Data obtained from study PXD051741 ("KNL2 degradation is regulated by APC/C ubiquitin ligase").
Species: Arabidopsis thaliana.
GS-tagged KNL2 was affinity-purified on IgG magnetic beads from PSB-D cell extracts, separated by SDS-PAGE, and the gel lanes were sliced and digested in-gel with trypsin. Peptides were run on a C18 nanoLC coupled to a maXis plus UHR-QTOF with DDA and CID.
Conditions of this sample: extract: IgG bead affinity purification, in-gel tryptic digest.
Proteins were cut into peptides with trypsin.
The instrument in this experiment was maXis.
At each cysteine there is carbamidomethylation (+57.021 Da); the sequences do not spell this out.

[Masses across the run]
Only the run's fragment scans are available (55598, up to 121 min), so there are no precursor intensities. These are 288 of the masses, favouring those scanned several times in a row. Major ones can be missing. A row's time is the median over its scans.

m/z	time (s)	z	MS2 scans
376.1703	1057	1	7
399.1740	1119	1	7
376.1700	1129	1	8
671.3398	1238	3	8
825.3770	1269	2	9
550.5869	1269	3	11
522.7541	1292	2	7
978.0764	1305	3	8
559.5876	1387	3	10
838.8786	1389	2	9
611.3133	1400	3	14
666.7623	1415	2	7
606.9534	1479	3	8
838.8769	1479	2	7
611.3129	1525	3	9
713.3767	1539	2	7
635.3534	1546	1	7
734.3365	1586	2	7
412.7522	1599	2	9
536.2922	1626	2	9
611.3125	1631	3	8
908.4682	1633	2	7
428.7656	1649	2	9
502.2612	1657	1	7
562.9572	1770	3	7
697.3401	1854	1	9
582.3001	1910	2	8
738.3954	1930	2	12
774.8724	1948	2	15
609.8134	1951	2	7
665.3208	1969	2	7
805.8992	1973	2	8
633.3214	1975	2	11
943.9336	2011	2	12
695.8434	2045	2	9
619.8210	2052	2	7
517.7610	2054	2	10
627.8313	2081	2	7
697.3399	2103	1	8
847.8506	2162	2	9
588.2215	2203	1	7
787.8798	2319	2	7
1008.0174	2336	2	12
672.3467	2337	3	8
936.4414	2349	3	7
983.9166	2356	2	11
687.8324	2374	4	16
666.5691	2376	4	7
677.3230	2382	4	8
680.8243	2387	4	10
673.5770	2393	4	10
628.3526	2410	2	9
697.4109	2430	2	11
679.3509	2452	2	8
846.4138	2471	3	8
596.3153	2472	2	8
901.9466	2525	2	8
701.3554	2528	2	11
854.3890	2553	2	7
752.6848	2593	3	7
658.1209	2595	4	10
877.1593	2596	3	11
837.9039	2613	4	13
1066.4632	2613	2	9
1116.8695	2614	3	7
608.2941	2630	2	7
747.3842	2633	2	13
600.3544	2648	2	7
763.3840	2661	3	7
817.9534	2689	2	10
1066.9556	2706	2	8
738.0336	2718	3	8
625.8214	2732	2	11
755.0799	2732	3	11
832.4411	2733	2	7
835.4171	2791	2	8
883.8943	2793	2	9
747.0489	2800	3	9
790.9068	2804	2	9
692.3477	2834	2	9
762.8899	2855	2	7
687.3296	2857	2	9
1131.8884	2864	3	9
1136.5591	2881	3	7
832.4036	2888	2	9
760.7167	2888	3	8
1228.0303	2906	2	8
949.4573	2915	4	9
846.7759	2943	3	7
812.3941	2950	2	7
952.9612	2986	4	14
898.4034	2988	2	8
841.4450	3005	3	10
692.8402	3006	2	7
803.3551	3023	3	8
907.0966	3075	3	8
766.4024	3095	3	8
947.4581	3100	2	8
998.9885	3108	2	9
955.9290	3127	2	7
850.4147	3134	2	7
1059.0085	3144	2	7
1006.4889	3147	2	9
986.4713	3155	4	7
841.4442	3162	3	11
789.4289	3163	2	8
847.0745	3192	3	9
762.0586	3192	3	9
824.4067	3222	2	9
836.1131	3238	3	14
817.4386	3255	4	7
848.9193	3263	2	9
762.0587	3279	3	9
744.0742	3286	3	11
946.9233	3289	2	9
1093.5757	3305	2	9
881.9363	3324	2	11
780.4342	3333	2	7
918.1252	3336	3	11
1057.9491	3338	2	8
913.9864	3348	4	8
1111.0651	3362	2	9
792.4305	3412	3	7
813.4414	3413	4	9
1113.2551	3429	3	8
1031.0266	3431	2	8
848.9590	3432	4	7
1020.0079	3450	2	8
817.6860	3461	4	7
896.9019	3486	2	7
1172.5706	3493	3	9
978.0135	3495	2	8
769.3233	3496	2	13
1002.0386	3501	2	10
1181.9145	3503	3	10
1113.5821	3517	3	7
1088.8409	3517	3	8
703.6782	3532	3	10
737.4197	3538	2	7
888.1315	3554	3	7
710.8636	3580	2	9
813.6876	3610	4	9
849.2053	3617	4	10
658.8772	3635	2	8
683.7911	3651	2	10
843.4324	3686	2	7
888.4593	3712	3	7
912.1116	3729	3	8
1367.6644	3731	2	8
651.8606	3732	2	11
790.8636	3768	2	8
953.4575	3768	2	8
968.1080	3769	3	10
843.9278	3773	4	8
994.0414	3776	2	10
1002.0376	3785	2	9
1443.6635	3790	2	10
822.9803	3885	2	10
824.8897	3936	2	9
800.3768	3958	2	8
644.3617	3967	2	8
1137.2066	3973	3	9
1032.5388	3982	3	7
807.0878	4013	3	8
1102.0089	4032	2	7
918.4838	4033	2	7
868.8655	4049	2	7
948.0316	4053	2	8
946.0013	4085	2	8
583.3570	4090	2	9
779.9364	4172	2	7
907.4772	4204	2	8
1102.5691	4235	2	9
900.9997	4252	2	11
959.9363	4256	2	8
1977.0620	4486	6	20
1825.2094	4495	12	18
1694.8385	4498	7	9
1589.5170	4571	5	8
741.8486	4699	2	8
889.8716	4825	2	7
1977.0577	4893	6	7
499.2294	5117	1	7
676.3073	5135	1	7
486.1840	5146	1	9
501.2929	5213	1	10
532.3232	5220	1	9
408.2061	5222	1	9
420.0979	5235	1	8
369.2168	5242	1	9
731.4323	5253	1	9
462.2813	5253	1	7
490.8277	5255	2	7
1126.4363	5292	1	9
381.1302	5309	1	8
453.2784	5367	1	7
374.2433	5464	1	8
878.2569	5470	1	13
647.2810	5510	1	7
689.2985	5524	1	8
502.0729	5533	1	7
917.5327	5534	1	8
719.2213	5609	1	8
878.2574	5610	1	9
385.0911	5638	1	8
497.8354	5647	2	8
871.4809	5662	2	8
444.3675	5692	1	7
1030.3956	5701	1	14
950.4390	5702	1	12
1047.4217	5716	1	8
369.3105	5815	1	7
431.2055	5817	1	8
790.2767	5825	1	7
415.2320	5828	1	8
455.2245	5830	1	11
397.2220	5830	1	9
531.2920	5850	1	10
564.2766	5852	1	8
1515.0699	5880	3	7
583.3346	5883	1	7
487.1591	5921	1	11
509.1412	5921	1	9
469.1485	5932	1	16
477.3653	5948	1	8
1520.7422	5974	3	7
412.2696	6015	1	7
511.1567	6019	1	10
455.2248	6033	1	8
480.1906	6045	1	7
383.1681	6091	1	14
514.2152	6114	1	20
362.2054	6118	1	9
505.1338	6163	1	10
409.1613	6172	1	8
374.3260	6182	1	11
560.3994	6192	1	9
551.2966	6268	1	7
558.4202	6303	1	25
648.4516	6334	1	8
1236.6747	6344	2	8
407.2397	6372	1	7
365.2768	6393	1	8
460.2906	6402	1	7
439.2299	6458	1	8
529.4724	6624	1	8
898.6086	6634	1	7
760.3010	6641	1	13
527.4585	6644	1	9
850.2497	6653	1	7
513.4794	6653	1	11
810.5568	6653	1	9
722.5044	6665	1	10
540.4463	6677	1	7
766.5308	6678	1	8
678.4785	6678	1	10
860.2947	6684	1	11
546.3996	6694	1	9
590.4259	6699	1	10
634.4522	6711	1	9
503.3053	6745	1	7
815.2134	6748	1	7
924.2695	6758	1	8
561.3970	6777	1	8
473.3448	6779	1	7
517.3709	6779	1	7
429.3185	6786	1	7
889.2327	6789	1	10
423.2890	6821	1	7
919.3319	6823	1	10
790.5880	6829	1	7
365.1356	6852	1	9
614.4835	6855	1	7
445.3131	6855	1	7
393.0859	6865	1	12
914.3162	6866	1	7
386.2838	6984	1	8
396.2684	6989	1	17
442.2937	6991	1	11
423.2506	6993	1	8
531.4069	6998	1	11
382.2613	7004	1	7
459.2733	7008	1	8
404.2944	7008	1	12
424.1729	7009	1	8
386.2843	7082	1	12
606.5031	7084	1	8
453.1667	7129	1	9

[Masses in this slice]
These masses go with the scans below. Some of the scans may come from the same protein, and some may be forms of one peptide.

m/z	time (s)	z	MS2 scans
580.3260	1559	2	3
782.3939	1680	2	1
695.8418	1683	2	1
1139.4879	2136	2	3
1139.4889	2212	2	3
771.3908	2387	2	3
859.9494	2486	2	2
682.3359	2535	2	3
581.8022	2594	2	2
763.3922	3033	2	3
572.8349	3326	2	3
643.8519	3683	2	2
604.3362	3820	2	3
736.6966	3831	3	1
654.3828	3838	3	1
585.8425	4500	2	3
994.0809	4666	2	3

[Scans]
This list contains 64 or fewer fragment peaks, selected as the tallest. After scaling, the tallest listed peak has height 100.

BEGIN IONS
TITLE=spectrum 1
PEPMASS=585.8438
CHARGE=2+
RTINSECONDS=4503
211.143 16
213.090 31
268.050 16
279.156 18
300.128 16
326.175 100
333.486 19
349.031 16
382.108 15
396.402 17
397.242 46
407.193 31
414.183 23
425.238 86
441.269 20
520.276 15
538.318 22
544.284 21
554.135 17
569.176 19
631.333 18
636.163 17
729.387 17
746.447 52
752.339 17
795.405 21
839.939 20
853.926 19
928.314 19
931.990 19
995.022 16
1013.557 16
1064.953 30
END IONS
Peak assignments:
m/z 211.143: b2
m/z 326.175: b3
m/z 397.242: a4
m/z 407.193: y3
m/z 425.238: b4
m/z 441.269: internal DVLL
m/z 520.276: y4
m/z 538.318: b5
m/z 746.447: y6
m/z 1013.557: y9-H2O
Best candidate: [+26.0157]-IADVLLLMEK [0.90]
Source protein: Pentatricopeptide repeat-containing protein At1g80270, mitochondrial (At1g80270, Q9C977)

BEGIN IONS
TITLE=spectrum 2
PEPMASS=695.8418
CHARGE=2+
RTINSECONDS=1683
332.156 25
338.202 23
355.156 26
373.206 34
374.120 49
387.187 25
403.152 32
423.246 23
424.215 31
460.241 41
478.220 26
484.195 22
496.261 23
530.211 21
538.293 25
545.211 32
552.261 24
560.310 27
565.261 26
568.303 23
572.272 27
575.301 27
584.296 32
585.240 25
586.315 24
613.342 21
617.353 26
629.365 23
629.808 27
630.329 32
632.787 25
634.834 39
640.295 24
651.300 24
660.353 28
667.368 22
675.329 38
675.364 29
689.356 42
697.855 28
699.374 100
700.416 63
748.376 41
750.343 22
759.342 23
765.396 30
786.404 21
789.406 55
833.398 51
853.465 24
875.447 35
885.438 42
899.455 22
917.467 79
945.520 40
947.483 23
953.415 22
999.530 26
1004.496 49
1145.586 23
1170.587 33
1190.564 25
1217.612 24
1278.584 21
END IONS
Peak assignments:
m/z 387.187: b4
m/z 560.310: y5
m/z 585.240: b6-H2O
m/z 689.356: y6
m/z 875.447: y8
m/z 1004.496: y9
m/z 1190.564: y11
Best candidate: ISGEESVEQIGSR [0.80] / other [0.20]
Source protein: DNA repair protein RadA-like protein (ATRADA, F4K8X8), if the peptide is right

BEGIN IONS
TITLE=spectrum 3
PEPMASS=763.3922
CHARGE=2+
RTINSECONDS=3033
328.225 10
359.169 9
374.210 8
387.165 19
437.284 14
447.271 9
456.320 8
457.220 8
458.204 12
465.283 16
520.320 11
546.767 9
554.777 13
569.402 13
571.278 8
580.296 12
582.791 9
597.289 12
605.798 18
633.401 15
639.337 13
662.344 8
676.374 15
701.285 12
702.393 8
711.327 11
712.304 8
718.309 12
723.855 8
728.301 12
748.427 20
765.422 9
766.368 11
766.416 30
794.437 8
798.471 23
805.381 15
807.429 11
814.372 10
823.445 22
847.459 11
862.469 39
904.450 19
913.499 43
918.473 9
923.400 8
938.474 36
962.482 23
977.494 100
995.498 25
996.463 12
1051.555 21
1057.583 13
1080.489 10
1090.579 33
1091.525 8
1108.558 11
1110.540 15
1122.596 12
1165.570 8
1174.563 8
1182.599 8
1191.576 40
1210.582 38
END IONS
Peak assignments:
m/z 387.165: b3-NH3
m/z 457.220: b4-H2O
m/z 458.204: b4-NH3
m/z 571.278: b5-NH3
m/z 662.344: y6-NH3
m/z 807.429: y7
m/z 938.474: y8
m/z 1051.555: y9
m/z 1122.596: y10
Best candidate: QFQALMQAYINAK [0.90]
Source protein: Pentatricopeptide repeat-containing protein At1g80270, mitochondrial (At1g80270, Q9C977)

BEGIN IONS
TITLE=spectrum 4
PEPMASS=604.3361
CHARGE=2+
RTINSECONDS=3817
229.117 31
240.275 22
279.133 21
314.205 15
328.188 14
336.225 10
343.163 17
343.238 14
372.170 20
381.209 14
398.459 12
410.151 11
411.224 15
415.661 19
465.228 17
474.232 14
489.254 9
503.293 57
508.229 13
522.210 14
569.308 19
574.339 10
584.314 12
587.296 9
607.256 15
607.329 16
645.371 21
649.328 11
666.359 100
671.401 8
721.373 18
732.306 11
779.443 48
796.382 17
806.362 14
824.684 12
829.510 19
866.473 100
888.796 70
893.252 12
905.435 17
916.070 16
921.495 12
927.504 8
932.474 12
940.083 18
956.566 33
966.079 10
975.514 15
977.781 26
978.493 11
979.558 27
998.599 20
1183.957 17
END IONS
Peak assignments:
m/z 229.117: b2
m/z 314.205: a3
m/z 411.224: b4-H2O
m/z 503.293: y5
m/z 649.328: y6-NH3
m/z 666.359: y6
m/z 779.443: y7
m/z 866.473: y8
m/z 979.558: y9
Best candidate: DLLSIYASLGR [0.99]
Source protein: Pentatricopeptide repeat-containing protein At1g80270, mitochondrial (At1g80270, Q9C977)

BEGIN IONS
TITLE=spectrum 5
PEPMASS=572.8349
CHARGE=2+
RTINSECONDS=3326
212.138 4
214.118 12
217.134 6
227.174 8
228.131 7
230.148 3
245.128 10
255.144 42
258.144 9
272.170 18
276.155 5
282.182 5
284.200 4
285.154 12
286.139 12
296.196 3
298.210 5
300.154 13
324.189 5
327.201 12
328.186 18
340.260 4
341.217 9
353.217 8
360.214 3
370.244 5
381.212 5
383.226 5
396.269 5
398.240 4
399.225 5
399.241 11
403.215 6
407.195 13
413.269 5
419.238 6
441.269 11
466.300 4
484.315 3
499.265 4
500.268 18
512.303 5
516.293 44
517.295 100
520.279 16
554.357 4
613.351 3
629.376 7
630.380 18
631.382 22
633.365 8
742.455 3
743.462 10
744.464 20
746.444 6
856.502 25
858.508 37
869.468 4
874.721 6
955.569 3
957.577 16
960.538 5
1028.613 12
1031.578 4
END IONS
Against scan 1, this peptide measures about 26.02 Da lighter. The peaks in common include scan 1's y3, y4 and y6. Moved by the same mass: scan 1's b3 to 300.154, b4 to 399.225, b5 to 512.303.
Peak assignments:
m/z 258.144: y2-H2O
m/z 276.155: y2
m/z 300.154: b3
m/z 381.212: b4-H2O
m/z 399.225: b4
m/z 407.195: y3
m/z 484.315: a5
m/z 512.303: b5
m/z 516.293: y9++
m/z 520.279: y4
m/z 633.365: y5
m/z 746.444: y6
m/z 960.538: y8
m/z 1031.578: y9
Best candidate: IADVLLLMEK [0.99]
Source protein: Pentatricopeptide repeat-containing protein At1g80270, mitochondrial (At1g80270, Q9C977)

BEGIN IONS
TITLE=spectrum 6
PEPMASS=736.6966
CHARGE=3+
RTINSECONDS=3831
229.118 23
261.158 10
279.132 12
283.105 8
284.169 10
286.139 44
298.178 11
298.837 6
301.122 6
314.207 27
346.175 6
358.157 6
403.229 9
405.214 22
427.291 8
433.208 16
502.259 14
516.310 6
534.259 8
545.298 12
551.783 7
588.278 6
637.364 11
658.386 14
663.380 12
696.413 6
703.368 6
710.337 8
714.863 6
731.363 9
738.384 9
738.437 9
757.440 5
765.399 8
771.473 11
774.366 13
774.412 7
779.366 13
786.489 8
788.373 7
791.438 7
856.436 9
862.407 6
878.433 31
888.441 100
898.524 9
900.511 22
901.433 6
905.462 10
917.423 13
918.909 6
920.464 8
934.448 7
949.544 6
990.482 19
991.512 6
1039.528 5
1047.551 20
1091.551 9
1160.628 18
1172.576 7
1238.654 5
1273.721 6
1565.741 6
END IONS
Peak assignments:
m/z 229.118: b2
m/z 284.169: y2
m/z 286.139: b3
m/z 405.214: a4
m/z 433.208: b4
m/z 774.366: y13-H2O++
m/z 888.441: y15++
m/z 898.524: y7
m/z 949.544: y8-CH4SO
m/z 990.482: y17++
m/z 1565.741: y13
Best candidate: DLGFPLSGFTCDQM[+15.9949]LLLHK [0.90]
Source protein: Pentatricopeptide repeat-containing protein At1g80270, mitochondrial (At1g80270, Q9C977)
Probable co-eluting peptide: TVLIM[+15.9949]ELINNVAK [z=2] - b3 314.207, b4 427.291, y5 545.298, y6 658.386, b6 703.368, y7 771.473, y8 900.511, y9 1047.551, y10 1160.628, y11 1273.721

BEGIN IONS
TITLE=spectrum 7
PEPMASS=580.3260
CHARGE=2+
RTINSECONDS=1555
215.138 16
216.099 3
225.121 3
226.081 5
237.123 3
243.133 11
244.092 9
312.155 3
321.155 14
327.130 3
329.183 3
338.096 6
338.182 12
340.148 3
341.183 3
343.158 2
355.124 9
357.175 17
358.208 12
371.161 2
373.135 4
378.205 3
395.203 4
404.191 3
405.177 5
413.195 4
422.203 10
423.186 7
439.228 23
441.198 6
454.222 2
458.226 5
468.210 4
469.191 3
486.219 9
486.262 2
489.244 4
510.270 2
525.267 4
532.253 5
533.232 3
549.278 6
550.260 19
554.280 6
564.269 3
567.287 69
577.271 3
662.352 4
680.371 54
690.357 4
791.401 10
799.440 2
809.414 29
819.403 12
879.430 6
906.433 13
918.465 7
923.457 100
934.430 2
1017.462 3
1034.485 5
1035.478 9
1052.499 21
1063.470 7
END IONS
Peak assignments:
m/z 341.183: y3-NH3
m/z 358.208: y3
m/z 525.267: b5-NH3
m/z 918.465: y8
Best candidate: LKADNIFPNK [0.60] / other [0.40]
Source protein: Pentatricopeptide repeat-containing protein At1g80270, mitochondrial (At1g80270, Q9C977), if the peptide is right

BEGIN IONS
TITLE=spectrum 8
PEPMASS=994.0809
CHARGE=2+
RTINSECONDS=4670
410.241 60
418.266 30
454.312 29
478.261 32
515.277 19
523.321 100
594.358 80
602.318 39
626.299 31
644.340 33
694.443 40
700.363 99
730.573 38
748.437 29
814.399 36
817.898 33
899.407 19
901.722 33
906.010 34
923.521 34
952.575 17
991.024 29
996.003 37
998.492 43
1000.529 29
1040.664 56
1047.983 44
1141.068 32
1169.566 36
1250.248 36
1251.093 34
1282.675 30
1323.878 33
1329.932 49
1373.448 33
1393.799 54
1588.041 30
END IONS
Peak assignments:
m/z 410.241: b5
m/z 523.321: b6
m/z 594.358: b7
m/z 700.363: y8
m/z 748.437: b9
m/z 1393.799: y15
Best candidate: [+26.0157]-VLGGGLAPGSLILIGGDPGIGK [0.40] / other [0.60]
Source protein: DNA repair protein RadA-like protein (ATRADA, F4K8X8), if the peptide is right

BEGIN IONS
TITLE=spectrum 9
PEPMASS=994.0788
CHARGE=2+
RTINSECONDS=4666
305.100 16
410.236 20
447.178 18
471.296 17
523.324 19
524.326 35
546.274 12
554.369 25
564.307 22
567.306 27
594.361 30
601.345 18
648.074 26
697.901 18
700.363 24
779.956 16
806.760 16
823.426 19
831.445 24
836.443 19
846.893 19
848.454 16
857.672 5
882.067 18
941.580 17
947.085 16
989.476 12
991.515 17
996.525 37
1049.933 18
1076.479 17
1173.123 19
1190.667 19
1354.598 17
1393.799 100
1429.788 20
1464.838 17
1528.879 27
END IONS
Peak assignments:
m/z 410.236: b5
m/z 471.296: y5
m/z 523.324: b6
m/z 594.361: b7
m/z 700.363: y8
m/z 1393.799: y15
m/z 1464.838: y16
Best candidate: [+26.0157]-VLGGGLAPGSLILIGGDPGIGK [0.40] / other [0.60]
Source protein: DNA repair protein RadA-like protein (ATRADA, F4K8X8), if the peptide is right

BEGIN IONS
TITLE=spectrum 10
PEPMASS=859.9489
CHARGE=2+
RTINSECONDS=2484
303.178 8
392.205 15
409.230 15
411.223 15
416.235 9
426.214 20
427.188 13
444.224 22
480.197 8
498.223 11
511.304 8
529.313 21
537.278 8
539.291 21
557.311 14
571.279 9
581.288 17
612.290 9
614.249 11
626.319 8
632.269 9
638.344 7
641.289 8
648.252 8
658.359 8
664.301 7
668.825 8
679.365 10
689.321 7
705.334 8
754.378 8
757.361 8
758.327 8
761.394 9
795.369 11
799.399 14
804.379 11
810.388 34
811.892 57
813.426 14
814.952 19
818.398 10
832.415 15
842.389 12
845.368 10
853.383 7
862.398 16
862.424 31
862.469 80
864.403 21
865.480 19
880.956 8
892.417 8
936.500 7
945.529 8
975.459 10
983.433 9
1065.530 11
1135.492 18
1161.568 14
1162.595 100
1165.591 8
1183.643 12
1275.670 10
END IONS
Peak assignments:
m/z 392.205: y3-NH3
m/z 409.230: y3
m/z 426.214: b4-H2O
m/z 444.224: b4
m/z 529.313: a5
m/z 557.311: b5
m/z 638.344: y11++
m/z 936.500: y8
m/z 1162.595: y10
m/z 1165.591: b11-NH3
m/z 1275.670: y11
Best candidate: GLSWLPEQATVQPHR [0.90]
Source protein: DNA repair protein RadA-like protein (ATRADA, F4K8X8)

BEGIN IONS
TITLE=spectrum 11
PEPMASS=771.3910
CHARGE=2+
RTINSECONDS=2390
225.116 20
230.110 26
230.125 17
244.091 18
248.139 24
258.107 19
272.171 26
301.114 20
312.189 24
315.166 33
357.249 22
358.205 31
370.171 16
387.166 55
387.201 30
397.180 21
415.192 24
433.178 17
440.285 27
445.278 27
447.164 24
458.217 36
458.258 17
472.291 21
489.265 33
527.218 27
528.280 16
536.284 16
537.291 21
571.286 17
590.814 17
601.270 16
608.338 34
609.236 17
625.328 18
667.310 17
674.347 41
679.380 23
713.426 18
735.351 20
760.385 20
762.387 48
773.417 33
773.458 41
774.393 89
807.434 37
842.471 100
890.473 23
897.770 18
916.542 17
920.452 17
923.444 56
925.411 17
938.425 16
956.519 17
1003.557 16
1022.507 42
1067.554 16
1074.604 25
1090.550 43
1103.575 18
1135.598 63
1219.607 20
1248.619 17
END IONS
Peak assignments:
m/z 248.139: a2
m/z 315.166: y3-NH3
m/z 387.166: b3-NH3
m/z 445.278: y4
m/z 571.286: b5-NH3
m/z 608.338: y5
m/z 679.380: y6
m/z 735.351: b6
m/z 762.387: parent-H2O++
m/z 807.434: y7
m/z 890.473: y8-CH4SO
m/z 1003.557: y9-CH4SO
m/z 1067.554: y9
Best candidate: QFQALM[+15.9949]QAYINAK [0.90]
Source protein: Pentatricopeptide repeat-containing protein At1g80270, mitochondrial (At1g80270, Q9C977)

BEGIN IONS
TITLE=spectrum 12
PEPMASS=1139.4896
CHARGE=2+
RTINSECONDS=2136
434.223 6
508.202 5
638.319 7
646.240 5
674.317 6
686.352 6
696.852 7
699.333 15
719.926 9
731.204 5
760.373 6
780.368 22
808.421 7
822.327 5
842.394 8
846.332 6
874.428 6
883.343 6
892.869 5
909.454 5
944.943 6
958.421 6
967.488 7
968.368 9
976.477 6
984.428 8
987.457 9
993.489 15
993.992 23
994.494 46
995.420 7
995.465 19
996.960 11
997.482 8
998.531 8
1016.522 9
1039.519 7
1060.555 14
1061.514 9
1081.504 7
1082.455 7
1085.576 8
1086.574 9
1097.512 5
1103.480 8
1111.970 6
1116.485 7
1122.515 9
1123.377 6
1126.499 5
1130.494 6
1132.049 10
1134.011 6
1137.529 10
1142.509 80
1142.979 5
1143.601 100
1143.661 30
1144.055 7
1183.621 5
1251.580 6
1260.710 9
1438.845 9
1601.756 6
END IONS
Peak assignments:
m/z 434.223: y4
m/z 508.202: b5
m/z 638.319: y6
m/z 808.421: y8
m/z 909.454: y9
m/z 1081.504: y11
m/z 1130.494: parent-H2O++
Best candidate: FSEGSESSASGGGGN[+0.9840]GTGLGFTEGK [0.30] / other [0.70]
Source protein: DNA repair protein RadA-like protein (ATRADA, F4K8X8), if the peptide is right

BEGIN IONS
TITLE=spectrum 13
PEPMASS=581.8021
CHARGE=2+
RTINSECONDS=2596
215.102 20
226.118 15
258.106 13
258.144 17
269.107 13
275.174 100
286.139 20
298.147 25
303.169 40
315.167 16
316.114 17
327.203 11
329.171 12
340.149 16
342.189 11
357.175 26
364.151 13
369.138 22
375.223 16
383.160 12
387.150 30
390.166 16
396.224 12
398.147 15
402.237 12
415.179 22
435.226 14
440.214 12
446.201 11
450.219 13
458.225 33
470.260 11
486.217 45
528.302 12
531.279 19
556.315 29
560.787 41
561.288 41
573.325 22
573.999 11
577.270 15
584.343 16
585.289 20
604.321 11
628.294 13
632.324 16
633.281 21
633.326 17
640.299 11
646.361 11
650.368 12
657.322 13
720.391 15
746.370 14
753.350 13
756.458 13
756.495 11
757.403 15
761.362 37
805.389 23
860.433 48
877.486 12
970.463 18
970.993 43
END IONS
Peak assignments:
m/z 258.106: internal EAG
m/z 258.144: y2-H2O
m/z 275.174: a2
m/z 286.139: internal GEV
m/z 303.169: b2
m/z 357.175: internal VEAG
m/z 375.223: y3
m/z 387.150: internal EAGE
m/z 402.237: b3
m/z 415.179: internal GEVE
m/z 531.279: b4
m/z 561.288: y5
m/z 632.324: y6
m/z 761.362: y7
m/z 860.433: y8
Best candidate: [+26.0157]-LYVEAGEVEK [0.80] / other [0.20]
Source protein: Pentatricopeptide repeat-containing protein At1g80270, mitochondrial (At1g80270, Q9C977) (or a close relative), if the peptide is right

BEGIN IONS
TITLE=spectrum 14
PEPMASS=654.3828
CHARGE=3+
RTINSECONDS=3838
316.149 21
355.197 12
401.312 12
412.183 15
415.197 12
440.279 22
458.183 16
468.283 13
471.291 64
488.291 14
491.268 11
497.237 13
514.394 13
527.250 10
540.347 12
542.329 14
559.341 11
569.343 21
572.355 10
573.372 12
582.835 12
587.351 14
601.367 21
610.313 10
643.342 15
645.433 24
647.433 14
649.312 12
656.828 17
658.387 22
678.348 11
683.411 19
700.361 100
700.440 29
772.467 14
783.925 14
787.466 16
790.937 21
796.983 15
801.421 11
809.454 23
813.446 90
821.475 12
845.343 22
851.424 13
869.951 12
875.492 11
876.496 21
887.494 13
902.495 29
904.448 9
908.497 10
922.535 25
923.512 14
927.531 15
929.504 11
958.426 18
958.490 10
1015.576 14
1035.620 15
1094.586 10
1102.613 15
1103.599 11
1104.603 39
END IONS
Peak assignments:
m/z 355.197: internal PGSL
m/z 468.283: internal PGSLI
m/z 471.291: y5
m/z 643.342: y7
m/z 700.361: y8
m/z 809.454: b10
m/z 813.446: y9
m/z 922.535: b11
m/z 1035.620: b12
Best candidate: VLGGGLAPGSLILIGGDPGIGK [0.90]
Source protein: DNA repair protein RadA-like protein (ATRADA, F4K8X8)

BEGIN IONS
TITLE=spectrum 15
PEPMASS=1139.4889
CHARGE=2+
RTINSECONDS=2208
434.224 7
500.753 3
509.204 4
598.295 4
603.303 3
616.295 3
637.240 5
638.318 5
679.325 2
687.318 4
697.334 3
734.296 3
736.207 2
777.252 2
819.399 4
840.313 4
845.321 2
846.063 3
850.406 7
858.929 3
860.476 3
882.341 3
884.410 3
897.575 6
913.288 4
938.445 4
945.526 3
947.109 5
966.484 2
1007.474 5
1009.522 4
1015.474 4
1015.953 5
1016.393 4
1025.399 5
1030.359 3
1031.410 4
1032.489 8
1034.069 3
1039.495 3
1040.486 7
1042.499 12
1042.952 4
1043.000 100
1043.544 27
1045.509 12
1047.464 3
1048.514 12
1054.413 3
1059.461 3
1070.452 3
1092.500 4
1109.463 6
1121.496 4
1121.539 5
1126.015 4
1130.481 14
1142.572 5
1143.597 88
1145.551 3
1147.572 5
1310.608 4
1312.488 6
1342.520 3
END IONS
Peak assignments:
m/z 434.224: y4
m/z 637.240: b6
m/z 638.318: y6
m/z 882.341: b9
m/z 966.484: y10
m/z 1121.496: y12-NH3
m/z 1130.481: parent-H2O++
m/z 1312.488: b15
Best candidate: FSEGSESSASGGGGN[+0.9840]GTGLGFTEGK [0.65] / other [0.35]
Source protein: DNA repair protein RadA-like protein (ATRADA, F4K8X8), if the peptide is right

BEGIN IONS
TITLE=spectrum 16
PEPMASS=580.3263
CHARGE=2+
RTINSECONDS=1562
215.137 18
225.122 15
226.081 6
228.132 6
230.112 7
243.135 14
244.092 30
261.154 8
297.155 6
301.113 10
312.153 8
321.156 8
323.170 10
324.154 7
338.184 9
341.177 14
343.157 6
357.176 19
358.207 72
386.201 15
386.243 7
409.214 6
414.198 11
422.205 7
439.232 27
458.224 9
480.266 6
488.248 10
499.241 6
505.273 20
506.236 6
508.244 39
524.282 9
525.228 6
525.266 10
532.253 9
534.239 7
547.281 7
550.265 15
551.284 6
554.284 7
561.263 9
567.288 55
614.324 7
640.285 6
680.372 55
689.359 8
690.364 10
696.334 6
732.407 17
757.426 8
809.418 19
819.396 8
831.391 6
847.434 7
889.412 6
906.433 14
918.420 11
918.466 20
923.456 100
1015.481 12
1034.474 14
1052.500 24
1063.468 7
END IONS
Peak assignments:
m/z 261.154: y2
m/z 341.177: y3-NH3
m/z 358.207: y3
m/z 488.248: y4-NH3
m/z 505.273: y4
m/z 524.282: b5-H2O
m/z 525.266: b5-NH3
m/z 732.407: y6
m/z 847.434: y7
m/z 918.466: y8
Best candidate: LKADNIFPNK [0.99]
Source protein: Pentatricopeptide repeat-containing protein At1g80270, mitochondrial (At1g80270, Q9C977)

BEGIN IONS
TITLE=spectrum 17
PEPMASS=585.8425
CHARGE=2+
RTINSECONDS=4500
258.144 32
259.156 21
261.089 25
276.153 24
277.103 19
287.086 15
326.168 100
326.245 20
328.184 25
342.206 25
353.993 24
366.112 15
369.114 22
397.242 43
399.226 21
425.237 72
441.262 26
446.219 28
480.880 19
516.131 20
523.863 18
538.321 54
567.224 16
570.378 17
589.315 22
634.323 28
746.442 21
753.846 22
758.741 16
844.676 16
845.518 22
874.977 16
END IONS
Peak assignments:
m/z 258.144: y2-H2O
m/z 276.153: y2
m/z 326.168: b3
m/z 328.184: internal DVL
m/z 397.242: a4
m/z 425.237: b4
m/z 538.321: b5
m/z 746.442: y6
m/z 845.518: y7
Best candidate: [+26.0157]-IADVLLLMEK [0.40] / other [0.60]
Source protein: Pentatricopeptide repeat-containing protein At1g80270, mitochondrial (At1g80270, Q9C977), if the peptide is right

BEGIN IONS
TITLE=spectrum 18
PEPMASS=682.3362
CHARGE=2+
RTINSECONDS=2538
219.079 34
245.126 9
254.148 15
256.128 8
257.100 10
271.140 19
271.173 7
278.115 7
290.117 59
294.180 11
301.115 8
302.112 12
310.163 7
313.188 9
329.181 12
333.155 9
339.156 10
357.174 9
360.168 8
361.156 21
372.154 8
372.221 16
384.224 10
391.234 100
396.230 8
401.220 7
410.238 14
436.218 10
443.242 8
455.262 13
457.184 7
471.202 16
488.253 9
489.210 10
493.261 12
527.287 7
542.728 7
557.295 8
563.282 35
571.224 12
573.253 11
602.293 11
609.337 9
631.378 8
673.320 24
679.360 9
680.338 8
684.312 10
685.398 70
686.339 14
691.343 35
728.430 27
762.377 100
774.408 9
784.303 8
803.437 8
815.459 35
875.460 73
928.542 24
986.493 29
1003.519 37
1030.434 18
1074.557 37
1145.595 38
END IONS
Peak assignments:
m/z 219.079: b2
m/z 245.126: internal PF
m/z 271.140: internal AAQ
m/z 290.117: b3
m/z 294.180: y2
m/z 301.115: internal QGD
m/z 313.188: internal AQL
m/z 361.156: b4
m/z 384.224: internal AAQL
m/z 391.234: y3
m/z 471.202: b5-H2O
m/z 488.253: y4-H2O
m/z 489.210: b5
m/z 493.261: y9-H2O++
m/z 563.282: y5
m/z 602.293: b6
m/z 691.343: y6
m/z 762.377: y7
m/z 875.460: y8
m/z 986.493: y9-NH3
m/z 1003.519: y9
m/z 1074.557: y10
m/z 1145.595: y11
Best candidate: SMAAQLAQGDPFK [0.99]
Source protein: Pentatricopeptide repeat-containing protein At1g80270, mitochondrial (At1g80270, Q9C977)

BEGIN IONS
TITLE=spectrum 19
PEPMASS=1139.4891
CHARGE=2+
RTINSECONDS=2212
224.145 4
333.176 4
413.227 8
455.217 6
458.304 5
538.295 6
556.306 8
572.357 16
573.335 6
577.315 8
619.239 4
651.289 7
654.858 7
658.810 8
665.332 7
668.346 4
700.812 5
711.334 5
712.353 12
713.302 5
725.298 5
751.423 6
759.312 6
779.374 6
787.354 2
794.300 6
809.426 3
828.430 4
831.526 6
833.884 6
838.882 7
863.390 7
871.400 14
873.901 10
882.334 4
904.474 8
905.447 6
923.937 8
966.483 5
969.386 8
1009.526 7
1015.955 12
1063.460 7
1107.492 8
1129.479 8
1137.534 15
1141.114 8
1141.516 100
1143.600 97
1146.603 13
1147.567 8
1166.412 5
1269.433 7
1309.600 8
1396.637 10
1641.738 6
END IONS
Peak assignments:
m/z 333.176: y3
m/z 619.239: b6-H2O
m/z 882.334: b9
m/z 966.483: y10
m/z 969.386: b10
m/z 1309.600: y15
m/z 1396.637: y16
m/z 1641.738: y19
Best candidate: FSEGSESSASGGGGN[+0.9840]GTGLGFTEGK [0.45] / other [0.55]
Source protein: DNA repair protein RadA-like protein (ATRADA, F4K8X8), if the peptide is right

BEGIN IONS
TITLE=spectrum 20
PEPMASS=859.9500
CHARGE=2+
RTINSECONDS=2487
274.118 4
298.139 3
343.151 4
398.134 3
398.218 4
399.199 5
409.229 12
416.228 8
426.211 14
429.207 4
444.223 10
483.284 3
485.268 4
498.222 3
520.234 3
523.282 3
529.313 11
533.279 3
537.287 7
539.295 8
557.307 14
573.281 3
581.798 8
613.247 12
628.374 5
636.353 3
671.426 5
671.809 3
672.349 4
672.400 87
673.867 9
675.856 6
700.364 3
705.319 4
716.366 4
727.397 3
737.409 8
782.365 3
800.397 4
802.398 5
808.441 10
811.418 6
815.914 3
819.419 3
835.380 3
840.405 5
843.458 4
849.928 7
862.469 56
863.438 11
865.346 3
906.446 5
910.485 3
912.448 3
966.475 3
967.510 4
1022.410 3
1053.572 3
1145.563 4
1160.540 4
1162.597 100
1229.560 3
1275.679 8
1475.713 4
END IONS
The same precursor as scan 10 and at about the same time. Recurring here: that scan's b4, b5, y3, y10 and y11.
Peak assignments:
m/z 409.229: y3
m/z 416.228: a4
m/z 426.211: b4-H2O
m/z 444.223: b4
m/z 529.313: a5
m/z 533.279: y9++
m/z 537.287: y4
m/z 539.295: b5-H2O
m/z 557.307: b5
m/z 573.281: y10-NH3++
m/z 581.798: y10++
m/z 636.353: y5
m/z 737.409: y6
m/z 808.441: y7
m/z 1145.563: y10-NH3
m/z 1162.597: y10
m/z 1275.679: y11
Best candidate: GLSWLPEQATVQPHR [0.99]
Source protein: DNA repair protein RadA-like protein (ATRADA, F4K8X8)

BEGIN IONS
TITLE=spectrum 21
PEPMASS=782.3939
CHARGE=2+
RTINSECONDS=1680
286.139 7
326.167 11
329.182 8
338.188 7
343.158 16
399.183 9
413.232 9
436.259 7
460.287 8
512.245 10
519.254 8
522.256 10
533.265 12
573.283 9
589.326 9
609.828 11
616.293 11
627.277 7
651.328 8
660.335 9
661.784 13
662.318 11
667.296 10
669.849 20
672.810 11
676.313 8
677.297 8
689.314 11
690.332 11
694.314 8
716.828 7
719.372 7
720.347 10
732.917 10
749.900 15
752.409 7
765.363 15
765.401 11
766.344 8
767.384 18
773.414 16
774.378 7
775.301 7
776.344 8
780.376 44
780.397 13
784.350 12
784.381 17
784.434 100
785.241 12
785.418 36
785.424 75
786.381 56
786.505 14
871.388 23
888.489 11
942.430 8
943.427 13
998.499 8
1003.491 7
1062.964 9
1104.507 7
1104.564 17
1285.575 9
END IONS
Peak assignments:
m/z 460.287: y4
m/z 589.326: y5
m/z 690.332: y11++
m/z 888.489: y7
m/z 1104.507: b9
m/z 1104.564: y9
Best candidate: ALQM[+15.9949]SEWLEANKK [0.90]
Source protein: Pentatricopeptide repeat-containing protein At1g80270, mitochondrial (At1g80270, Q9C977)

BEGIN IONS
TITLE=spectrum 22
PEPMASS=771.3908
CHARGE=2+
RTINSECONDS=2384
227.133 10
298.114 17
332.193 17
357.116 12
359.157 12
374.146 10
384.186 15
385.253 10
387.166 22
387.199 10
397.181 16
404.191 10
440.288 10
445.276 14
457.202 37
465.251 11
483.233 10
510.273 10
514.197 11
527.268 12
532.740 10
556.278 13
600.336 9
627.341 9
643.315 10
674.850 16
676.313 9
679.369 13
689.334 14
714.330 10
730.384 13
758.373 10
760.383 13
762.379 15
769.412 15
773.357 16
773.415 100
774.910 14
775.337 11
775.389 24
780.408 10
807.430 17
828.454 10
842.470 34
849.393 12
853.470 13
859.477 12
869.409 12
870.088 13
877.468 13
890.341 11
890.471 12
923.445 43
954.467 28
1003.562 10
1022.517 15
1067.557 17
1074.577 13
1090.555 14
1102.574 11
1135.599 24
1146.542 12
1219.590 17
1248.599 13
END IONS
The same precursor as scan 11 and at about the same time. Shared peaks include that scan's y4, y6, y7 and y9.
Peak assignments:
m/z 332.193: y3
m/z 387.166: b3-NH3
m/z 404.191: b3
m/z 445.276: y4
m/z 679.369: y6
m/z 762.379: parent-H2O++
m/z 807.430: y7
m/z 890.471: y8-CH4SO
m/z 954.467: y8
m/z 1067.557: y9
Best candidate: QFQALM[+15.9949]QAYINAK [0.99]
Source protein: Pentatricopeptide repeat-containing protein At1g80270, mitochondrial (At1g80270, Q9C977)

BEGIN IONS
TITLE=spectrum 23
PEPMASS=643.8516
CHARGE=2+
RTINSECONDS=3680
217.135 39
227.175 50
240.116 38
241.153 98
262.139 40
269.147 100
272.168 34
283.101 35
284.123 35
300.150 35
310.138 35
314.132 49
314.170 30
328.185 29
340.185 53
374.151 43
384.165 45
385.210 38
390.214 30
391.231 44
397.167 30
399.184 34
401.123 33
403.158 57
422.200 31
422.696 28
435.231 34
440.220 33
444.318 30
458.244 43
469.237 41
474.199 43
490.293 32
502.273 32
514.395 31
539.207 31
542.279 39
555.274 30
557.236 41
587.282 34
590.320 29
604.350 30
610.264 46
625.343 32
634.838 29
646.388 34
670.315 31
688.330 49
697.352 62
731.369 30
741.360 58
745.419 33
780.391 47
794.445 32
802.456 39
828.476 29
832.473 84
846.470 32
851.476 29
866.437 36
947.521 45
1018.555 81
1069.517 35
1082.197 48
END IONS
Peak assignments:
m/z 241.153: a2
m/z 269.147: b2
m/z 340.185: b3
m/z 403.158: internal TWD
m/z 444.318: y4
m/z 474.199: internal TWDA
m/z 542.279: b5
m/z 634.838: parent-H2O++
m/z 745.419: y6
m/z 846.470: y7
m/z 947.521: y8
m/z 1018.555: y9
Best candidate: [+26.0157]-IEATTWDALIK [0.85] / other [0.15]
Source protein: Pentatricopeptide repeat-containing protein At1g80270, mitochondrial (At1g80270, Q9C977)

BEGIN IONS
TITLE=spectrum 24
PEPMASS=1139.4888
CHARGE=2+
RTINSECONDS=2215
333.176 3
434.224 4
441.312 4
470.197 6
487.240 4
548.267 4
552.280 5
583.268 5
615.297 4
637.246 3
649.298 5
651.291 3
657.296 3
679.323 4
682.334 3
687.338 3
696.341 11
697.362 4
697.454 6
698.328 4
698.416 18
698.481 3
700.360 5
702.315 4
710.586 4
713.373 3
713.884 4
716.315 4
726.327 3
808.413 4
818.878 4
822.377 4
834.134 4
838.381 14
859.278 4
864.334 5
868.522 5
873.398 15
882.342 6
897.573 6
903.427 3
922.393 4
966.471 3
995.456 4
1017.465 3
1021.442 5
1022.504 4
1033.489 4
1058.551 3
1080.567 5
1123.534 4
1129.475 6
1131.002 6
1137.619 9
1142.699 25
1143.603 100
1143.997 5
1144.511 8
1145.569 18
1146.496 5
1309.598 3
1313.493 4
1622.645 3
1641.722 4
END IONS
Peak assignments:
m/z 333.176: y3
m/z 434.224: y4
m/z 637.246: b6
m/z 808.413: y8
m/z 864.334: b9-H2O
m/z 882.342: b9
m/z 966.471: y10
m/z 1309.598: y15
m/z 1622.645: b19-H2O
m/z 1641.722: y19
Best candidate: FSEGSESSASGGGGN[+0.9840]GTGLGFTEGK [0.85] / other [0.15]
Source protein: DNA repair protein RadA-like protein (ATRADA, F4K8X8)

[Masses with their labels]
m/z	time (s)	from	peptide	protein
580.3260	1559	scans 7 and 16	LKADNIFPNK	At1g80270
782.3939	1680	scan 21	ALQM[+15.9949]SEWLEANKK	At1g80270
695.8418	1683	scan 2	ISGEESVEQIGSR (uncertain)	ATRADA, if the peptide is right
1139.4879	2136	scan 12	FSEGSESSASGGGGN[+0.9840]GTGLGFTEGK (only a guess)	ATRADA, if the peptide is right
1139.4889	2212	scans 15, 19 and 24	FSEGSESSASGGGGN[+0.9840]GTGLGFTEGK	ATRADA
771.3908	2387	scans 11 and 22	QFQALM[+15.9949]QAYINAK	At1g80270
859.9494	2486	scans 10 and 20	GLSWLPEQATVQPHR	ATRADA
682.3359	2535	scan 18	SMAAQLAQGDPFK	At1g80270
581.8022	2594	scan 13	[+26.0157]-LYVEAGEVEK (uncertain)	At1g80270 (or a close relative), if the peptide is right
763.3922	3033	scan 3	QFQALMQAYINAK	At1g80270
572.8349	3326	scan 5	IADVLLLMEK	At1g80270
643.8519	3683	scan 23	[+26.0157]-IEATTWDALIK	At1g80270
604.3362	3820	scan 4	DLLSIYASLGR	At1g80270
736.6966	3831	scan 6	DLGFPLSGFTCDQM[+15.9949]LLLHK	At1g80270
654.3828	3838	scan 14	VLGGGLAPGSLILIGGDPGIGK	ATRADA
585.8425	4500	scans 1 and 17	[+26.0157]-IADVLLLMEK	At1g80270
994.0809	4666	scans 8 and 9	[+26.0157]-VLGGGLAPGSLILIGGDPGIGK (only a guess)	ATRADA, if the peptide is right

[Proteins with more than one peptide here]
- Scans 1, 3, 4, 5, 6, 11, 16, 18, 21, 22 and 23: 8 peptides of Pentatricopeptide repeat-containing protein At1g80270, mitochondrial (At1g80270, Q9C977). These scans cover residues 179-191, 257-275, 282-291, 373-383, 468-478, 543-555 and 565-587 of its 596 residues. Scans 7, 13 and 17 may belong here too.
- Scans 10, 14, 20 and 24: 3 peptides of DNA repair protein RadA-like protein (ATRADA, F4K8X8). These scans cover residues 177-216 and 244-265 of its 627 residues. Scans 2, 8, 9, 12, 15 and 19 may belong here too.